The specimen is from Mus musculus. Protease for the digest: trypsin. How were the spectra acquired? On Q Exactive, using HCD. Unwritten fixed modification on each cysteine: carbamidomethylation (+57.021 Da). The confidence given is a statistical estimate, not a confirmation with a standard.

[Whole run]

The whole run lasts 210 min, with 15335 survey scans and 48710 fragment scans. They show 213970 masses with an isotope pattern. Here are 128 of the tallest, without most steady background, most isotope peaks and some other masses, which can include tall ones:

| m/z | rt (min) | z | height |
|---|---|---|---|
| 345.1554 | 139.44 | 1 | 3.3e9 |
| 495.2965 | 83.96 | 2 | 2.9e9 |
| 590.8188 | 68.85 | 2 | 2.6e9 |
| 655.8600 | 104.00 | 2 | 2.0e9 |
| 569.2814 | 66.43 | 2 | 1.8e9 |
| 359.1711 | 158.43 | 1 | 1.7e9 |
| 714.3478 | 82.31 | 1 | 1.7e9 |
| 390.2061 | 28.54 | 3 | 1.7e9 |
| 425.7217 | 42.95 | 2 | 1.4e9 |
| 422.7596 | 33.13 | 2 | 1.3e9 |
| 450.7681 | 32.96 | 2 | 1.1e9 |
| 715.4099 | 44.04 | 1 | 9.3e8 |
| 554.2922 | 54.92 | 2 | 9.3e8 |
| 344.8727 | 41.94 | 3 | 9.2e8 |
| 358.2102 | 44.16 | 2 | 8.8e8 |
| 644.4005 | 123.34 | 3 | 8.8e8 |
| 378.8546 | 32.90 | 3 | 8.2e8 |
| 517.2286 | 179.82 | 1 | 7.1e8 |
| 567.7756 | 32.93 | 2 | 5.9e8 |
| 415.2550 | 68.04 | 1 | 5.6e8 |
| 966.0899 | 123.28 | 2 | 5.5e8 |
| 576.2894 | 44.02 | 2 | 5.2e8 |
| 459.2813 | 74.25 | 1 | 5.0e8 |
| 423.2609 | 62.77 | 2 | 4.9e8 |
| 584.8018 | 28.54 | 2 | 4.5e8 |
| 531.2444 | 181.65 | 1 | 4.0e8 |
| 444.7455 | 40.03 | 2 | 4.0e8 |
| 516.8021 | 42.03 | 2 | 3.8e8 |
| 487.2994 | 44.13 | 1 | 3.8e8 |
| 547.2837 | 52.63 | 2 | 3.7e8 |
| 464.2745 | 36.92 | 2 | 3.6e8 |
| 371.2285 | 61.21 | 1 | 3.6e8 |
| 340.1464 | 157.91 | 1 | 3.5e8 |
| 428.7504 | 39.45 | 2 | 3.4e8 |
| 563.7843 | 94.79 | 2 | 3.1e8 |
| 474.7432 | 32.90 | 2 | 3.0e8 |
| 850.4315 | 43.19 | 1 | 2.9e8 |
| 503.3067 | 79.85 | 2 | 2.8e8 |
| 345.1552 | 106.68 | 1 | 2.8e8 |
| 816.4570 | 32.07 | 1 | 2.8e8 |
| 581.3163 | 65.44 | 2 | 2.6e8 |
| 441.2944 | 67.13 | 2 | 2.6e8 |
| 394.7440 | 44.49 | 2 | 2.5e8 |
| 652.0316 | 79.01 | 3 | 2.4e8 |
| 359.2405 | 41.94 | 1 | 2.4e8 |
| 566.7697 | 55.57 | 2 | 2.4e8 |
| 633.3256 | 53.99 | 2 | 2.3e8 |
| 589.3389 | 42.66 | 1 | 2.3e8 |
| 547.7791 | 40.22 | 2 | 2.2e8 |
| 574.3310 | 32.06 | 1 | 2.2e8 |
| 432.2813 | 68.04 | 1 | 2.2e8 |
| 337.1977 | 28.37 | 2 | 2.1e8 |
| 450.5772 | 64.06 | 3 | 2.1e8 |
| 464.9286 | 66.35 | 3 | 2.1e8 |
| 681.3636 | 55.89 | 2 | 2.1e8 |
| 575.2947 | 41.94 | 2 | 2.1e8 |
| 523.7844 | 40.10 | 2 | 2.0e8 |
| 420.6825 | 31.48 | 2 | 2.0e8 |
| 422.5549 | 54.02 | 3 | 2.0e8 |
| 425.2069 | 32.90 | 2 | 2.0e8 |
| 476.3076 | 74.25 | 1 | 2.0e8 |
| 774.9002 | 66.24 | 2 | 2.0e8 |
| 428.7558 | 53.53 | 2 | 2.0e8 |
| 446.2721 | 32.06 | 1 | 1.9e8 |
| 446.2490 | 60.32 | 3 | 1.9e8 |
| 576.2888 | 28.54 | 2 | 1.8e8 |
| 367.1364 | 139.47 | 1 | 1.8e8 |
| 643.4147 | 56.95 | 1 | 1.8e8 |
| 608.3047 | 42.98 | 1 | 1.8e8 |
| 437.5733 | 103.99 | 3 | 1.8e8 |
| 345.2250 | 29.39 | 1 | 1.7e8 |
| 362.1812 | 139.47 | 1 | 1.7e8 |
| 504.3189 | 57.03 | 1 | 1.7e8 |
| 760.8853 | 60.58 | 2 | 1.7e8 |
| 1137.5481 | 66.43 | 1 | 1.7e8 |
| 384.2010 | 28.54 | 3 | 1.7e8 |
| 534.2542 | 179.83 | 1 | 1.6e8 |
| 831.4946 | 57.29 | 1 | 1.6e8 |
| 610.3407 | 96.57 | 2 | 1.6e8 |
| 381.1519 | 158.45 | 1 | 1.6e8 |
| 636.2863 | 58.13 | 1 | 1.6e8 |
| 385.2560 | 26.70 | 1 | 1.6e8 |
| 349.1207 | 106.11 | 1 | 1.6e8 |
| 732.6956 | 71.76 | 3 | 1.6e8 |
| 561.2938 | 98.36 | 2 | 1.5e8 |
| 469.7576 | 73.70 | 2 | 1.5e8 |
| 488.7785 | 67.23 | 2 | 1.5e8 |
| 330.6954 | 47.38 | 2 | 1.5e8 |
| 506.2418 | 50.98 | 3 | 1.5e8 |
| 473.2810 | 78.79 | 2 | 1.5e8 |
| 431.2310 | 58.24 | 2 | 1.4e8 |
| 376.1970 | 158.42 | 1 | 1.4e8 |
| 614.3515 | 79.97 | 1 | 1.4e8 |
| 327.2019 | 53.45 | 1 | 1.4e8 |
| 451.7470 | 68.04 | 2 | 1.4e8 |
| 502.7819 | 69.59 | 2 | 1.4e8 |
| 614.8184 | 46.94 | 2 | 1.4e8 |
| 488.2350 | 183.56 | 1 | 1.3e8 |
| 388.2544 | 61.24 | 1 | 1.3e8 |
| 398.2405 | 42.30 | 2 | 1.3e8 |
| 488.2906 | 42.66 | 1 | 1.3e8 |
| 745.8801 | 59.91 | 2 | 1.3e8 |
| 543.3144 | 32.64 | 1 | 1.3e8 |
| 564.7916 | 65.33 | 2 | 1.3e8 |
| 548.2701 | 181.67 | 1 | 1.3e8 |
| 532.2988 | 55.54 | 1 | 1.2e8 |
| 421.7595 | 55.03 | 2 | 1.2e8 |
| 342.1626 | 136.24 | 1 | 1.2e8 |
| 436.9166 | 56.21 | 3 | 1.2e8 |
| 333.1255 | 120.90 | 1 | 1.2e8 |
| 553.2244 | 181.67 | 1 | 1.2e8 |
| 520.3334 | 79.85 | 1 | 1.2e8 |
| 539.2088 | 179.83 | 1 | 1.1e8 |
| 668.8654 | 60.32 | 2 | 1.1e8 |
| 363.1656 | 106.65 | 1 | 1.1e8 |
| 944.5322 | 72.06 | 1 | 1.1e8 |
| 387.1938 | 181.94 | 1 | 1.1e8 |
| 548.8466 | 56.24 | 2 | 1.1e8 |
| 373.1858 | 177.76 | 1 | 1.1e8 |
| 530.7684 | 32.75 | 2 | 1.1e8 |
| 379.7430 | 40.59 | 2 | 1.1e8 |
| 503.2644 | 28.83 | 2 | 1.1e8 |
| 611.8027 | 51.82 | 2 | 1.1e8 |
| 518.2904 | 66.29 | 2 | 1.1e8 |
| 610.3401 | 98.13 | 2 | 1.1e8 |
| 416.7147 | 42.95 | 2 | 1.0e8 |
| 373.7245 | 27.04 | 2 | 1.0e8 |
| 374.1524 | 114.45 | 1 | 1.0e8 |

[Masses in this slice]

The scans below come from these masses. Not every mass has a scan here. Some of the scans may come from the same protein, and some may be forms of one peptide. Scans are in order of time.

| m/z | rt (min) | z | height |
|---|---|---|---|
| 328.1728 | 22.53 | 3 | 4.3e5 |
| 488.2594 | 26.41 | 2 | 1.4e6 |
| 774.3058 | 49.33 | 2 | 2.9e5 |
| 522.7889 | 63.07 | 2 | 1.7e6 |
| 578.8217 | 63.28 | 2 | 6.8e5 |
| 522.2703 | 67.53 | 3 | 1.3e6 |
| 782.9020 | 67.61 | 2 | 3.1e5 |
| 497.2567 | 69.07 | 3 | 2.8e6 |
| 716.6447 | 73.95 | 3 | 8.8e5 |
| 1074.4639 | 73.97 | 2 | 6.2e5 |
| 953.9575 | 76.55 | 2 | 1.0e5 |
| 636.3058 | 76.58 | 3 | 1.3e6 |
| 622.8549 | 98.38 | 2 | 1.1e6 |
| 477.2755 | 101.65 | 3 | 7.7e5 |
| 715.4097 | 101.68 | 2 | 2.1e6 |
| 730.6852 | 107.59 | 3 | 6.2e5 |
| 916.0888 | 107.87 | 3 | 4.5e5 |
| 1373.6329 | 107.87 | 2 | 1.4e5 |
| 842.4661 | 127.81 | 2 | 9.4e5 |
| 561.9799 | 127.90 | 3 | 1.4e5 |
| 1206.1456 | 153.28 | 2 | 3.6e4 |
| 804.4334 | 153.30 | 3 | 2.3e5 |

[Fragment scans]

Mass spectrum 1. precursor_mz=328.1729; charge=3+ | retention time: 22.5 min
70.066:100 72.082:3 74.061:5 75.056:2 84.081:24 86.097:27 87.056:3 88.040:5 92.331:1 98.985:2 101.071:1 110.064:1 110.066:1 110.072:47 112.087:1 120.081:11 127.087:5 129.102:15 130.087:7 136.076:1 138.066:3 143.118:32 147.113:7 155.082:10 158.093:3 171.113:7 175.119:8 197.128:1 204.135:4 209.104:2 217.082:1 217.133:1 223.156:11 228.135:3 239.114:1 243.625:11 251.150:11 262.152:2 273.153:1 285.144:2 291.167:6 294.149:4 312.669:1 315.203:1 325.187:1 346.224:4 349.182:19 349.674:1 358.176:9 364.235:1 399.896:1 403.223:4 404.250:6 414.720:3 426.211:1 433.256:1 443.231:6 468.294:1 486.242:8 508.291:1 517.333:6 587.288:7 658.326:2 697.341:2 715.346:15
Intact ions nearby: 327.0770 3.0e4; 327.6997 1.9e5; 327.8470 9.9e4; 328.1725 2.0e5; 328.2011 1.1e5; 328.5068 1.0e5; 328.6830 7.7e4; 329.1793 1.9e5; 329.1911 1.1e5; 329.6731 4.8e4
Identified fragments:
m/z 70.066: imm(P)
m/z 74.061: imm(T)
m/z 86.097: imm(L/I)
m/z 110.072: imm(H)
m/z 112.087: imm(R-NH3)
m/z 127.087: a2
m/z 143.118: int. GI-CO
m/z 155.082: b2
m/z 158.093: y1-NH3
m/z 171.113: int. GI
m/z 175.119: y1
m/z 228.135: int. GIG
m/z 239.114: int. TH
m/z 243.625: y4++
m/z 262.152: y2
m/z 285.144: y5-H2O++
m/z 294.149: y5++
m/z 325.187: b4
m/z 349.182: y3
m/z 358.176: y7++
m/z 414.720: y8++
m/z 443.231: y9++
m/z 486.242: y4
m/z 587.288: y5
m/z 658.326: y6
m/z 697.341: y7-H2O
m/z 715.346: y7
Candidates, best first: {"PGIGATHSSR": "almost certain, 99%"}
From: Small ribosomal subunit protein uS19 (Rps15, P62843)

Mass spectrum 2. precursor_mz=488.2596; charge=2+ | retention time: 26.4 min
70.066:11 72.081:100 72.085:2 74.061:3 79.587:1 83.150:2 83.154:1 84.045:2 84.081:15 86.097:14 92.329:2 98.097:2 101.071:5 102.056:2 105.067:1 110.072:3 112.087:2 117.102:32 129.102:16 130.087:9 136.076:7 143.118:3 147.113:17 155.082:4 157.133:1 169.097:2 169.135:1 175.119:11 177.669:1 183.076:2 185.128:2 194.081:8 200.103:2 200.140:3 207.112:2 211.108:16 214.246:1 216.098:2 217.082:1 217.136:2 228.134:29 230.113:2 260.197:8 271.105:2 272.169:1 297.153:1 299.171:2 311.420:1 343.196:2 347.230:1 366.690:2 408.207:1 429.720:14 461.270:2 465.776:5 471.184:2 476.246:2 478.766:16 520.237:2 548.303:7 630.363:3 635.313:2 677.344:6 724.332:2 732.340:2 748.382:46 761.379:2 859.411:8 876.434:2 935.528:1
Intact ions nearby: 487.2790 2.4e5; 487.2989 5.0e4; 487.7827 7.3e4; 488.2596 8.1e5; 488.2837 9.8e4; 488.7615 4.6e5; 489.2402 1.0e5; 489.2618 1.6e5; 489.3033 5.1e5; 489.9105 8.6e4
Identified fragments:
m/z 72.081: imm(V)
m/z 84.045: imm(E-H2O)
m/z 84.081: imm(K-NH3)
m/z 86.097: imm(L/I)
m/z 101.071: imm(Q)
m/z 102.056: imm(E)
m/z 129.102: y1-H2O
m/z 130.087: y1-NH3
m/z 147.113: y1
m/z 200.103: int. QA
m/z 200.140: a2
m/z 211.108: b2-NH3
m/z 217.082: int. ES
m/z 228.134: b2
m/z 260.197: y2
m/z 299.171: b3
m/z 347.230: y3
m/z 429.720: y8-H2O++
m/z 461.270: y4
m/z 548.303: y5
m/z 677.344: y6
m/z 748.382: y7
m/z 859.411: y8-NH3
m/z 876.434: y8
Candidates, best first: {"VQAESNSIK": "almost certain, 99%"}
From: Fibronectin type-III domain-containing protein 3A (Fndc3a, Q8BX90)

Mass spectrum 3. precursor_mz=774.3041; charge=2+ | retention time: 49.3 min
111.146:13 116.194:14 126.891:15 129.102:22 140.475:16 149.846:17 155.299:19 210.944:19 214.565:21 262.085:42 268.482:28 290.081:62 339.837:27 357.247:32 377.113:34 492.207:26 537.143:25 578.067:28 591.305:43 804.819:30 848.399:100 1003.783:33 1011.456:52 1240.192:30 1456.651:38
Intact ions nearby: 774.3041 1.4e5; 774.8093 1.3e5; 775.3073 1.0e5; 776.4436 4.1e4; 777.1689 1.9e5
Identified fragments:
m/z 129.102: y1-H2O
m/z 262.085: a2
m/z 290.081: b2
m/z 377.113: b3
m/z 537.143: b4
m/z 591.305: y5
m/z 848.399: y8
m/z 1011.456: y9
Candidates, best first: {"CESCYGAESEDIK": "highly likely, 90%"}
From: Endoplasmic reticulum-Golgi intermediate compartment protein 3 (Ergic3, Q9CQE7)

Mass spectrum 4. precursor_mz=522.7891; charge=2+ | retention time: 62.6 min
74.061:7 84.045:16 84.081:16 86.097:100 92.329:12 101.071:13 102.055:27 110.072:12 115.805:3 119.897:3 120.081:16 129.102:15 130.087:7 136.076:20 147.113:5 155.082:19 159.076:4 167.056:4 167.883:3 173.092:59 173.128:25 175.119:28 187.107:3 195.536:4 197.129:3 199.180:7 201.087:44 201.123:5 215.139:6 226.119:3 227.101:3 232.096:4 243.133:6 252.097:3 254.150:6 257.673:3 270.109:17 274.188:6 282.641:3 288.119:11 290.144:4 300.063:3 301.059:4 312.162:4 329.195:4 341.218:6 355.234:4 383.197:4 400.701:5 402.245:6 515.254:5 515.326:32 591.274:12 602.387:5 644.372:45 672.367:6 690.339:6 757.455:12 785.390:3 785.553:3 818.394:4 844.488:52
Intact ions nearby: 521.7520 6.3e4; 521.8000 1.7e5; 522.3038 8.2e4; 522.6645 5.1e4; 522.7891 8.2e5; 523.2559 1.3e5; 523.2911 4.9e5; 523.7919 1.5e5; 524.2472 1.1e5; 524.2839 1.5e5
Identified fragments:
m/z 84.045: imm(E-H2O)
m/z 86.097: imm(L/I)
m/z 101.071: imm(Q)
m/z 102.055: imm(E)
m/z 173.092: a2
m/z 173.128: int. SL-CO
m/z 175.119: y1
m/z 201.087: b2
m/z 201.123: int. SL
m/z 215.139: int. LE-CO
m/z 243.133: int. LE
m/z 270.109: b3-H2O
m/z 274.188: y2
m/z 288.119: b3
m/z 341.218: int. LQV
m/z 402.245: y3
m/z 515.326: y4
m/z 644.372: y5
m/z 757.455: y6
m/z 844.488: y7
Candidates, best first: {"AESLELQVR": "almost certain, 99%"}
From: Extended synaptotagmin-1 (Esyt1, Q3U7R1)

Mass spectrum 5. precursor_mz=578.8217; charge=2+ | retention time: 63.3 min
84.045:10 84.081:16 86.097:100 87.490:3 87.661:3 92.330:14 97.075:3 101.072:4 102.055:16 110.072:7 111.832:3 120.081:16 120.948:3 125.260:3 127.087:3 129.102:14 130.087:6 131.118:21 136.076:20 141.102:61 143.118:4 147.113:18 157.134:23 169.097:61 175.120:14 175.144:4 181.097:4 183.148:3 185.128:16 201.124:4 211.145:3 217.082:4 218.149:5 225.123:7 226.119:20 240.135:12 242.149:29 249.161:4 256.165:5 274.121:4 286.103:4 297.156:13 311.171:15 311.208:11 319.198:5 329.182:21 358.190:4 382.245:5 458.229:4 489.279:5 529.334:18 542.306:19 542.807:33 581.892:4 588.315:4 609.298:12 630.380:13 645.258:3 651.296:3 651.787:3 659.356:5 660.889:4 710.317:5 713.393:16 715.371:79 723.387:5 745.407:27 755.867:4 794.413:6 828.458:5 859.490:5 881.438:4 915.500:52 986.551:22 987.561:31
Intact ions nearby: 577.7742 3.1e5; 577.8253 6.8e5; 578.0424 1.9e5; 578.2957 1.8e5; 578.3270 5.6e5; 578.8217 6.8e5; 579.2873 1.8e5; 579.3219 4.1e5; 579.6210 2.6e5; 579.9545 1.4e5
Identified fragments:
m/z 84.045: imm(E-H2O)
m/z 86.097: imm(L/I)
m/z 101.072: imm(Q)
m/z 102.055: imm(E)
m/z 175.120: y1
m/z 225.123: b2-NH3
m/z 242.149: b2
m/z 311.171: b3-H2O
m/z 329.182: b3
m/z 358.190: y7++
m/z 489.279: y5
m/z 715.371: y7
m/z 794.413: b8-H2O
m/z 828.458: y8
m/z 915.500: y9
Candidates, best first: {"LQSLPEGSLGR": "almost certain, 99%"}
From: Ubiquinone biosynthesis protein COQ4 homolog, mitochondrial (Coq4, Q8BGB8)

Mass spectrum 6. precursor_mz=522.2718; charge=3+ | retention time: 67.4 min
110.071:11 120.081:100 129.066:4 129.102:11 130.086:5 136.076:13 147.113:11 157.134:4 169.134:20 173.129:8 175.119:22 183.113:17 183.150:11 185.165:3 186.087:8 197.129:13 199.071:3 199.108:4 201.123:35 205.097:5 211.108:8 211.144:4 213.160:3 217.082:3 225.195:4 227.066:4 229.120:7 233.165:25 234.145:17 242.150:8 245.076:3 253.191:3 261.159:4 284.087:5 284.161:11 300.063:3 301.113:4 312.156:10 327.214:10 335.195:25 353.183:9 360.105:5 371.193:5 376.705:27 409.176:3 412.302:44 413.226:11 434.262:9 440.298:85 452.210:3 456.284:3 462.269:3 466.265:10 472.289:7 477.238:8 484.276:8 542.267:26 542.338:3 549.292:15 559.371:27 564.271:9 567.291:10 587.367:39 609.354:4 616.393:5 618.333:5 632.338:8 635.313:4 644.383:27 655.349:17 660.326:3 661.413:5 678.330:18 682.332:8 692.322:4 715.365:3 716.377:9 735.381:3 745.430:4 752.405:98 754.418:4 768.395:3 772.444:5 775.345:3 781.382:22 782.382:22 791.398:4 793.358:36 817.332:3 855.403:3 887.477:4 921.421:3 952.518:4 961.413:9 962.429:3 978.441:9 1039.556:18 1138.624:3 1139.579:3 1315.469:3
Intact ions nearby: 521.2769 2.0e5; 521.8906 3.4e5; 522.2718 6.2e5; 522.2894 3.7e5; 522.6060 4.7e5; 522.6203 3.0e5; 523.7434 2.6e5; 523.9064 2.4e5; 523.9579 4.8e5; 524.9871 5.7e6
Identified fragments:
m/z 120.081: imm(F)
m/z 129.102: y1-H2O
m/z 130.086: y1-NH3
m/z 147.113: y1
m/z 234.145: y2
m/z 301.113: int. GQD
m/z 327.214: b3
m/z 335.195: y3
m/z 360.105: int. DED
m/z 412.302: a4
m/z 434.262: y4
m/z 440.298: b4
m/z 452.210: y8-H2O++
m/z 549.292: y5
m/z 559.371: a5
m/z 587.367: b5
m/z 616.393: a6
m/z 644.383: b6
m/z 660.326: y6-H2O
m/z 678.330: y6
m/z 772.444: b7
m/z 775.345: y7-H2O
m/z 793.358: y7
m/z 887.477: b8
m/z 921.421: y8
m/z 961.413: y9-NH3
m/z 978.441: y9
Candidates, best first: {"RIGIFGQDEDVTSK": "almost certain, 99%"}
From: Sarcoplasmic/endoplasmic reticulum calcium ATPase 2 (Atp2a2, O55143)
Likely interfering peptide: EVTPVSSIPIETHR [z=3] - y1 175.119, b2 229.120, y3 413.226, y4 542.267, y5 655.349, y6 752.405, y8 952.518, y9 1039.556, y10 1138.624

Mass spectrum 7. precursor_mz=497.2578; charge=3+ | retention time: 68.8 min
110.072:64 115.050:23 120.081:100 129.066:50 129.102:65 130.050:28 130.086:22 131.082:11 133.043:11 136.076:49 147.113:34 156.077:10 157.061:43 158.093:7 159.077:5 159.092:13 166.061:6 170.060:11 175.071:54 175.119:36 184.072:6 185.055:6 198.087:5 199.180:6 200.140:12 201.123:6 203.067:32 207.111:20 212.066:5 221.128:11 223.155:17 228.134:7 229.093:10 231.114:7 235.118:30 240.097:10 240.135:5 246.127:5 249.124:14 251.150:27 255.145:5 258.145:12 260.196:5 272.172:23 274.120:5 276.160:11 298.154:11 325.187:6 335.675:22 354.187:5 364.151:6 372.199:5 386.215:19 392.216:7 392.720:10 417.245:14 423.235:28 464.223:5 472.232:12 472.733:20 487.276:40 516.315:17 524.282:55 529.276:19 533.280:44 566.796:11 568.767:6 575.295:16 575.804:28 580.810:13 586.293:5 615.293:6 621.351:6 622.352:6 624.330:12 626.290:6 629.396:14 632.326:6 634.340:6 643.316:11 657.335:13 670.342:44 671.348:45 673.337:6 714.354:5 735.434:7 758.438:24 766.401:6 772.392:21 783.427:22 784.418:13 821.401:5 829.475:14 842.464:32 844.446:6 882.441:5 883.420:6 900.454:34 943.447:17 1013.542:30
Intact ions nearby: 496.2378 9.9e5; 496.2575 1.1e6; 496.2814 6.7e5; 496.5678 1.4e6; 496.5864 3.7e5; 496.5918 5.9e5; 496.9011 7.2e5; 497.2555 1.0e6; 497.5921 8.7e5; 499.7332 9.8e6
Identified fragments:
m/z 110.072: imm(H)
m/z 120.081: imm(F)
m/z 129.066: b2
m/z 158.093: y1-NH3
m/z 175.119: y1
m/z 423.235: y3
m/z 524.282: y4
m/z 566.796: y9-H2O++
m/z 575.804: y9++
m/z 624.330: y10++
m/z 671.348: y5
m/z 772.392: y6
m/z 882.441: y7-H2O
m/z 900.454: y7
m/z 1013.542: y8
Candidates, best first: {"GANPHLQTFTFTR": "almost certain, 99%"}
From: Extended synaptotagmin-1 (Esyt1, Q3U7R1)
Likely interfering peptide: DSNNLCLHFNPR [z=3] - b2 203.067, y2 272.172, y3 386.215, y4 533.280, y5 670.342, y6 783.427

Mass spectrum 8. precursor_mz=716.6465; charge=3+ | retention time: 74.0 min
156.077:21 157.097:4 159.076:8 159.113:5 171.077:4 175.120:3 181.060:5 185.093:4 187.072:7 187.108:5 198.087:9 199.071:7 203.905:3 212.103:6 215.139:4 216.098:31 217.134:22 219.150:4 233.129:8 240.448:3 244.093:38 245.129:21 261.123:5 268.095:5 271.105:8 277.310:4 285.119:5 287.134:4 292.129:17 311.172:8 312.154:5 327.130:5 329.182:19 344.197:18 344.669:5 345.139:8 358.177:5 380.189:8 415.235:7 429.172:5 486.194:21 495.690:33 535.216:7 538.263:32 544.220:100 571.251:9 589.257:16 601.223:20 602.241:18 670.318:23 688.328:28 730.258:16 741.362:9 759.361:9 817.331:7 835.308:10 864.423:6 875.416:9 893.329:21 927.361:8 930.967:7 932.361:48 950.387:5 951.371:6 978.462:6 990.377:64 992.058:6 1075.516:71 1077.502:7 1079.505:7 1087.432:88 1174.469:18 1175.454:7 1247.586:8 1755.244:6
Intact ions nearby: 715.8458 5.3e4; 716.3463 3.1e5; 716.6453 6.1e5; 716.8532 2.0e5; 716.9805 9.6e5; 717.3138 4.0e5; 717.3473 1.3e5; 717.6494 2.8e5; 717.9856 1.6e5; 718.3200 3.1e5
Identified fragments:
m/z 156.077: y1
m/z 157.097: int. SP-CO
m/z 159.076: int. AS
m/z 185.093: int. SP
m/z 187.072: int. AD
m/z 198.087: b2-H2O
m/z 199.071: b2-NH3
m/z 216.098: b2
m/z 217.134: int. PF-CO
m/z 233.129: int. PY-CO
m/z 245.129: int. PF
m/z 261.123: int. PY
m/z 271.105: y2
m/z 287.134: int. ASQ
m/z 327.130: b3-H2O
m/z 344.197: int. PFV
m/z 345.139: b3
m/z 358.177: int. PPY
m/z 415.235: int. PFVA
m/z 429.172: y4
m/z 486.194: y5
m/z 495.690: y9++
m/z 535.216: y10-H2O++
m/z 544.220: y10++
m/z 571.251: b5-H2O
m/z 589.257: b5
m/z 601.223: y6
m/z 602.241: int. PPYED
m/z 670.318: b6-H2O
m/z 688.328: b6
m/z 730.258: y7
m/z 741.362: b7-H2O
m/z 759.361: b7
m/z 893.329: y8
m/z 990.377: y9
m/z 1087.432: y10
m/z 1174.469: y11
Candidates, best first: {"QSEPFVASQSPPYEDGSADH": "almost certain, 99%"}
From: Potassium channel subfamily K member 1 (Kcnk1, O08581)

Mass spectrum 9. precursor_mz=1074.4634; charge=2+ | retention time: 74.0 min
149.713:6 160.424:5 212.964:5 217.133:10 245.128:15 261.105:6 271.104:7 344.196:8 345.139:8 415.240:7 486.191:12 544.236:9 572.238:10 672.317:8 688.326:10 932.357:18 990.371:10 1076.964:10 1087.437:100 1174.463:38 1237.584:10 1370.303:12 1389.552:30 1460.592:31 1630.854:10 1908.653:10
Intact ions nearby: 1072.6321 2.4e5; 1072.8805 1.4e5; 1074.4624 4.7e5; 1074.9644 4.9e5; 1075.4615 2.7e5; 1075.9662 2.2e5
Same neutral mass as scan 8, in a different charge state and at about the same time. The peaks in common include scan 8's b3, b6, y2, y5, y9, y10 and y11.
Identified fragments:
m/z 217.133: int. PF-CO
m/z 245.128: int. PF
m/z 271.104: y2
m/z 344.196: int. PFV
m/z 345.139: b3
m/z 486.191: y5
m/z 572.238: b5-NH3
m/z 688.326: b6
m/z 990.371: y9
m/z 1087.437: y10
m/z 1174.463: y11
m/z 1237.584: b12-H2O
m/z 1389.552: y13
m/z 1460.592: y14
Candidates, best first: {"QSEPFVASQSPPYEDGSADH": "highly likely, 90%"}
From: Potassium channel subfamily K member 1 (Kcnk1, O08581)

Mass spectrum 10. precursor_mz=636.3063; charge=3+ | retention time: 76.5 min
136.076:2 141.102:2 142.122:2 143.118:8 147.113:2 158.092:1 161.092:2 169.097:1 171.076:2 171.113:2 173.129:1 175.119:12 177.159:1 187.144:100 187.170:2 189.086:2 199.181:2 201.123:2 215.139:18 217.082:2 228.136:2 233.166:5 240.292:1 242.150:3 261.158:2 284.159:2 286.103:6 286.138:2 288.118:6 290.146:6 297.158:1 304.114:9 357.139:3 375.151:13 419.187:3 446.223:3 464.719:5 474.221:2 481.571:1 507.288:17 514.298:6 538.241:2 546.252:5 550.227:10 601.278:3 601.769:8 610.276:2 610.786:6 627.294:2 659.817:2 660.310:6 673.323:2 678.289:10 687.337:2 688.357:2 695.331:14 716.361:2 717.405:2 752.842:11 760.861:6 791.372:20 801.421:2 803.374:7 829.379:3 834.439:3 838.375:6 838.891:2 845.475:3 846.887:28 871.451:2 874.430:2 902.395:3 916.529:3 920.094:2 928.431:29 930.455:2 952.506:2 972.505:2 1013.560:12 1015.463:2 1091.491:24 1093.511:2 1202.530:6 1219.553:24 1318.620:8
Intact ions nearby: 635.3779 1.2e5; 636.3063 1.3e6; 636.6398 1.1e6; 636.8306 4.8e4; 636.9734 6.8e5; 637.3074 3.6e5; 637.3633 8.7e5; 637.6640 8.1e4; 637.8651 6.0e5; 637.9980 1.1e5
Identified fragments:
m/z 136.076: imm(Y)
m/z 143.118: int. AV-CO
m/z 158.092: y1-NH3
m/z 161.092: int. ST-CO
m/z 171.076: int. ST-H2O
m/z 171.113: int. AV
m/z 173.129: int. LS-CO
m/z 175.119: y1
m/z 187.144: a2
m/z 189.086: int. ST
m/z 201.123: int. LS
m/z 215.139: b2
m/z 217.082: int. TD
m/z 228.136: int. VQ
m/z 242.150: int. LQ
m/z 284.159: b3-H2O
m/z 286.103: int. STD-H2O
m/z 286.138: int. DAV
m/z 288.118: int. TDA
m/z 290.146: y2
m/z 304.114: int. STD
m/z 375.151: int. STDA
m/z 419.187: y3
m/z 464.719: y7++
m/z 546.252: y8++
m/z 550.227: y4
m/z 601.278: y9-H2O++
m/z 601.769: y9-NH3++
m/z 610.276: y9++
m/z 659.817: y10++
m/z 678.289: y5
m/z 688.357: b7
m/z 695.331: y11++
m/z 752.842: y12++
m/z 791.372: y6
m/z 803.374: y13++
m/z 838.375: y14-NH3++
m/z 846.887: y14++
m/z 928.431: y7
m/z 1091.491: y8
m/z 1202.530: y9-NH3
m/z 1219.553: y9
m/z 1318.620: y10
Candidates, best first: {"TLSTDAVQYHLQMEDR": "almost certain, 99%"}
From: Fibronectin type-III domain-containing protein 3A (Fndc3a, Q8BX90)

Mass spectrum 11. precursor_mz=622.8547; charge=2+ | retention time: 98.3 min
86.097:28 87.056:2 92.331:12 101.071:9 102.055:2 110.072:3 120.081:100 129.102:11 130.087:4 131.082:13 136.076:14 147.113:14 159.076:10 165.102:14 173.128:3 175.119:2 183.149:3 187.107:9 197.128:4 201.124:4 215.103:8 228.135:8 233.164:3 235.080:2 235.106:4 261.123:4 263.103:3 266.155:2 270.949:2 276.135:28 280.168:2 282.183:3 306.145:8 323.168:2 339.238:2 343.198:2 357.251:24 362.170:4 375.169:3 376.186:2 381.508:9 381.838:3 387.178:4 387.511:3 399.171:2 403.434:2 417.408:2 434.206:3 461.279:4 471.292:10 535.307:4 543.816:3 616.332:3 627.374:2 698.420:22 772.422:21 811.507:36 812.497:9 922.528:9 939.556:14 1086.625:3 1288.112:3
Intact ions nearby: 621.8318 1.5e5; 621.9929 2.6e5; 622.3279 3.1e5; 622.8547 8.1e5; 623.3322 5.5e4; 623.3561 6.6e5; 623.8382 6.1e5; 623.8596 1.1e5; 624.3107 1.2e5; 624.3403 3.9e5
Identified fragments:
m/z 86.097: imm(L/I)
m/z 87.056: imm(N)
m/z 101.071: imm(Q)
m/z 120.081: imm(F)
m/z 129.102: y1-H2O
m/z 130.087: y1-NH3
m/z 131.082: a2
m/z 147.113: y1
m/z 159.076: b2
m/z 228.135: int. IN
m/z 276.135: int. FQ
m/z 306.145: b3
m/z 339.238: y3-H2O
m/z 357.251: y3
m/z 434.206: b4
m/z 471.292: y4
m/z 535.307: y9-NH3++
m/z 543.816: y9++
m/z 698.420: y6
m/z 811.507: y7
m/z 922.528: y8-NH3
m/z 939.556: y8
m/z 1086.625: y9
Candidates, best first: {"SAFQINLNPLK": "almost certain, 99%"}
From: Synaptophysin-like protein 1 (Sypl1, O09117)

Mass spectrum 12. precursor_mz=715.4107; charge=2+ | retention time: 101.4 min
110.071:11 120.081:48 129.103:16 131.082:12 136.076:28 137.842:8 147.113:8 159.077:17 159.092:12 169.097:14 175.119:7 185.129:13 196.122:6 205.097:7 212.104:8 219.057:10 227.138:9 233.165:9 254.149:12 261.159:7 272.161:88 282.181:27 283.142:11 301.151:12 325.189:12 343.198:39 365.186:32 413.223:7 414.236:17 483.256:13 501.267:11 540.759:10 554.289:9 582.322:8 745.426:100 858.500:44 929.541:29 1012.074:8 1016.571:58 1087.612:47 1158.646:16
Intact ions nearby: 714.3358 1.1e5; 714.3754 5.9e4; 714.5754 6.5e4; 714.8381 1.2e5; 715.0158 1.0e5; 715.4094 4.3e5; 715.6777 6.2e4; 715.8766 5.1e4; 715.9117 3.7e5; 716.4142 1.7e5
Identified fragments:
m/z 129.103: y1-H2O
m/z 131.082: a2
m/z 147.113: y1
m/z 159.077: b2
m/z 169.097: int. PA
m/z 185.129: int. AL
m/z 254.149: b3-H2O
m/z 272.161: b3
m/z 282.181: int. ALP
m/z 301.151: int. AASA
m/z 325.189: b4-H2O
m/z 343.198: b4
m/z 365.186: y3
m/z 414.236: b5
m/z 483.256: b6-H2O
m/z 501.267: b6
m/z 554.289: b7-H2O
m/z 745.426: y7
m/z 858.500: y8
m/z 929.541: y9
m/z 1016.571: y10
m/z 1087.612: y11
m/z 1158.646: y12
Candidates, best first: {"SALAASALPALVMSK": "almost certain, 99%"}
From: Large ribosomal subunit protein uL4 (Rpl4, Q9D8E6)

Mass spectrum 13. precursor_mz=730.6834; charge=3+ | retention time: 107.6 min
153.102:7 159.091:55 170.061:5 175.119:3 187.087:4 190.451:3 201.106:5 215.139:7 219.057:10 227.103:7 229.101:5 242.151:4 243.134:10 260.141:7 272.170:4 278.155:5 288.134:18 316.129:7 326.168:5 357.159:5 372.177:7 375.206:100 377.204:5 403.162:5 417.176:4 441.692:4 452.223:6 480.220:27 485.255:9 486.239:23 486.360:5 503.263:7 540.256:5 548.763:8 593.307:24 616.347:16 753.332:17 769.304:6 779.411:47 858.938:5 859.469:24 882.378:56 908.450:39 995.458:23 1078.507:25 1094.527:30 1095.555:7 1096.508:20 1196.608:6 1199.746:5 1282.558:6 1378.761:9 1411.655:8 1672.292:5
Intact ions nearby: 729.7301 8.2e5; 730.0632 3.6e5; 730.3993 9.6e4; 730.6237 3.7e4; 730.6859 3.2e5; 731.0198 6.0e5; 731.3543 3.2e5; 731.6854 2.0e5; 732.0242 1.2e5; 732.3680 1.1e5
Identified fragments:
m/z 159.091: imm(W)
m/z 201.106: int. PM-CO
m/z 215.139: int. IT
m/z 229.101: int. PM
m/z 242.151: int. LQ
m/z 243.134: int. EI
m/z 260.141: y2-H2O
m/z 278.155: y2
m/z 288.134: int. TW
m/z 316.129: int. WE
m/z 357.159: int. QPM
m/z 375.206: y3
m/z 403.162: int. ICE
m/z 417.176: int. TWE
m/z 441.692: b7++
m/z 452.223: a4
m/z 480.220: b4
m/z 485.255: y4-H2O
m/z 486.239: y4-NH3
m/z 503.263: y4
m/z 548.763: b9++
m/z 593.307: b5
m/z 616.347: y5
m/z 753.332: b6
m/z 779.411: y6
m/z 882.378: b7
m/z 908.450: y7
m/z 995.458: b8
m/z 1078.507: b9-H2O
m/z 1094.527: y8
m/z 1096.508: b9
Candidates, best first: {"INDHICEITWEYLQPMK": "almost certain, 99%"}
From: Fibronectin type-III domain-containing protein 3A (Fndc3a, Q8BX90)

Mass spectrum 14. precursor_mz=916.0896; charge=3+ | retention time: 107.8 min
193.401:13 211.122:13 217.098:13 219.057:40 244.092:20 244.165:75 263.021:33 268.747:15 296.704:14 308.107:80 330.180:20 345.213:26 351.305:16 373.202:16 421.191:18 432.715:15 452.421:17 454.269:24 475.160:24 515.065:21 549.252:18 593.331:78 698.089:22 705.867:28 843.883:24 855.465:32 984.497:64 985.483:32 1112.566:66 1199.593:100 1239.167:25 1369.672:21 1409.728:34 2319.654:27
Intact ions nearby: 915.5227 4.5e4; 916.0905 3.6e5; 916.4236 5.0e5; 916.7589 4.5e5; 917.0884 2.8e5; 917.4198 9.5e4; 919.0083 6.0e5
Identified fragments:
m/z 244.092: int. NE
m/z 244.165: y2
m/z 308.107: b2
m/z 345.213: y3
m/z 421.191: b3
m/z 475.160: int. ACNE
m/z 549.252: b4
m/z 593.331: y5
m/z 855.465: y7
m/z 984.497: y8
m/z 1112.566: y9
m/z 1199.593: y10
m/z 1409.728: y12
Candidates, best first: {"FCIQACNEAGEGPLSQEYVFTTPK": "highly likely, 90%"}
From: Fibronectin type-III domain-containing protein 3A (Fndc3a, Q8BX90)

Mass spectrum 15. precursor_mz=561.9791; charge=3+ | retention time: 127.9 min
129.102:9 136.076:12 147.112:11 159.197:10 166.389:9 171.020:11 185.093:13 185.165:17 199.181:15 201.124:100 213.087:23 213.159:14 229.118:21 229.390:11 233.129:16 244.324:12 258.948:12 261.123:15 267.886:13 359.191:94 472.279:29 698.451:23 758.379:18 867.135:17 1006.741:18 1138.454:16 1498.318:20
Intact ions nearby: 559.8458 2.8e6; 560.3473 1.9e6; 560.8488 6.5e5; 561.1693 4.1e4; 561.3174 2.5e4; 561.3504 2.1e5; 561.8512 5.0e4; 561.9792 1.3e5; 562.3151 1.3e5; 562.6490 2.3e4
Identified fragments:
m/z 129.102: y1-H2O
m/z 136.076: imm(Y)
m/z 147.112: y1
m/z 185.093: int. PD-CO
m/z 185.165: int. VL-CO
m/z 201.124: a2
m/z 213.087: int. PD
m/z 213.159: int. VL
m/z 229.118: b2
m/z 233.129: int. PY-CO
m/z 261.123: int. PY
m/z 359.191: y3
m/z 472.279: y4
m/z 698.451: y6
Candidates, best first: {"DLPDPYVSVLLLPDK": "highly likely, 90%"}
From: Extended synaptotagmin-1 (Esyt1, Q3U7R1)

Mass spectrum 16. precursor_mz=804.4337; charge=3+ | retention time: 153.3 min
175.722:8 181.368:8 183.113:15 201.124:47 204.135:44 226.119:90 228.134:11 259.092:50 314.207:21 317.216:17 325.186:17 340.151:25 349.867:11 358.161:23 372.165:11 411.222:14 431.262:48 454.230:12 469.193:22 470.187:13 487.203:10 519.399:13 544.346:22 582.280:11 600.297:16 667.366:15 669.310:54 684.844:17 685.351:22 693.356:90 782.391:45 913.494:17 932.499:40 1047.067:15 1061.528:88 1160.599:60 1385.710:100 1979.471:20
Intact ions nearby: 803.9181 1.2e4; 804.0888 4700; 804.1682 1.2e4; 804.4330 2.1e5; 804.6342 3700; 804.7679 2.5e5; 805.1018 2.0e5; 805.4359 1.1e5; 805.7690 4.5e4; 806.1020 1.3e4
Identified fragments:
m/z 201.124: a2
m/z 204.135: y2
m/z 226.119: int. PQ
m/z 228.134: int. QV
m/z 259.092: int. EE
m/z 314.207: int. ISL
m/z 317.216: y3
m/z 325.186: int. PQV
m/z 340.151: b3-H2O
m/z 358.161: b3
m/z 431.262: y4
m/z 454.230: int. PQVE
m/z 469.193: b4-H2O
m/z 487.203: b4
m/z 544.346: y5
m/z 582.280: b5-H2O
m/z 669.310: b6-H2O
m/z 684.844: y12-NH3++
m/z 685.351: y12-NH3++ M+1
m/z 693.356: y12++
m/z 782.391: b7-H2O
m/z 913.494: b8
m/z 932.499: y8
m/z 1061.528: y9
m/z 1160.599: y10
m/z 1385.710: y12
Candidates, best first: {"EVEEISLLLPQVEECVLNLGK": "almost certain, 99%"}
From: Nucleolar protein 56 (Nop56, Q9D6Z1)

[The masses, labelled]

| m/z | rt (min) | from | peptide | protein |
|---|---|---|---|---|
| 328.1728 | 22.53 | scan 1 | PGIGATHSSR | Rps15 |
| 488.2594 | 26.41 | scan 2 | VQAESNSIK | Fndc3a |
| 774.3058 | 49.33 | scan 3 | CESCYGAESEDIK | Ergic3 |
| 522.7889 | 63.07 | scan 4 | AESLELQVR | Esyt1 |
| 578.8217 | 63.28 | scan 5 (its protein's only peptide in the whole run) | LQSLPEGSLGR | Coq4 (rests on one peptide) |
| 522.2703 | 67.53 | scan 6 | RIGIFGQDEDVTSK | Atp2a2 |
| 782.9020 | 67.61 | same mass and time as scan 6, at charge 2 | RIGIFGQDEDVTSK | Atp2a2 |
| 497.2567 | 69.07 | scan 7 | GANPHLQTFTFTR | Esyt1 |
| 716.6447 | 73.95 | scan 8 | QSEPFVASQSPPYEDGSADH | Kcnk1 |
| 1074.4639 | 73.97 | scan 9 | QSEPFVASQSPPYEDGSADH | Kcnk1 |
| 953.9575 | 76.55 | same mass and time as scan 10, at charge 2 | TLSTDAVQYHLQMEDR | Fndc3a |
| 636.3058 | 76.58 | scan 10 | TLSTDAVQYHLQMEDR | Fndc3a |
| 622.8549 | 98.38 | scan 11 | SAFQINLNPLK | Sypl1 |
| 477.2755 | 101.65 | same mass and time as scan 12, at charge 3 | SALAASALPALVMSK | Rpl4 |
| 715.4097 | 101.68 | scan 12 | SALAASALPALVMSK | Rpl4 |
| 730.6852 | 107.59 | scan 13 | INDHICEITWEYLQPMK | Fndc3a |
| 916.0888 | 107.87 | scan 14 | FCIQACNEAGEGPLSQEYVFTTPK | Fndc3a |
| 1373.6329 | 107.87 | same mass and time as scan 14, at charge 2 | FCIQACNEAGEGPLSQEYVFTTPK | Fndc3a |
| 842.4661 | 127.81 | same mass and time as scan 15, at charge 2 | DLPDPYVSVLLLPDK | Esyt1 |
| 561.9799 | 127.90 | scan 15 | DLPDPYVSVLLLPDK | Esyt1 |
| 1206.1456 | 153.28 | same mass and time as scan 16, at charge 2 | EVEEISLLLPQVEECVLNLGK | Nop56 |
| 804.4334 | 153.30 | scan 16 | EVEEISLLLPQVEECVLNLGK | Nop56 |

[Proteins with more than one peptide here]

- Scans 2, 10, 13 and 14: 4 peptides of Fibronectin type-III domain-containing protein 3A (Fndc3a, Q8BX90). These scans cover residues 347-355, 978-993, 1021-1044 and 1058-1074 of its 1198 residues.
- Scans 4, 7 and 15: 3 peptides of Extended synaptotagmin-1 (Esyt1, Q3U7R1). These scans cover residues 161-173, 845-853 and 992-1006 of its 1092 residues.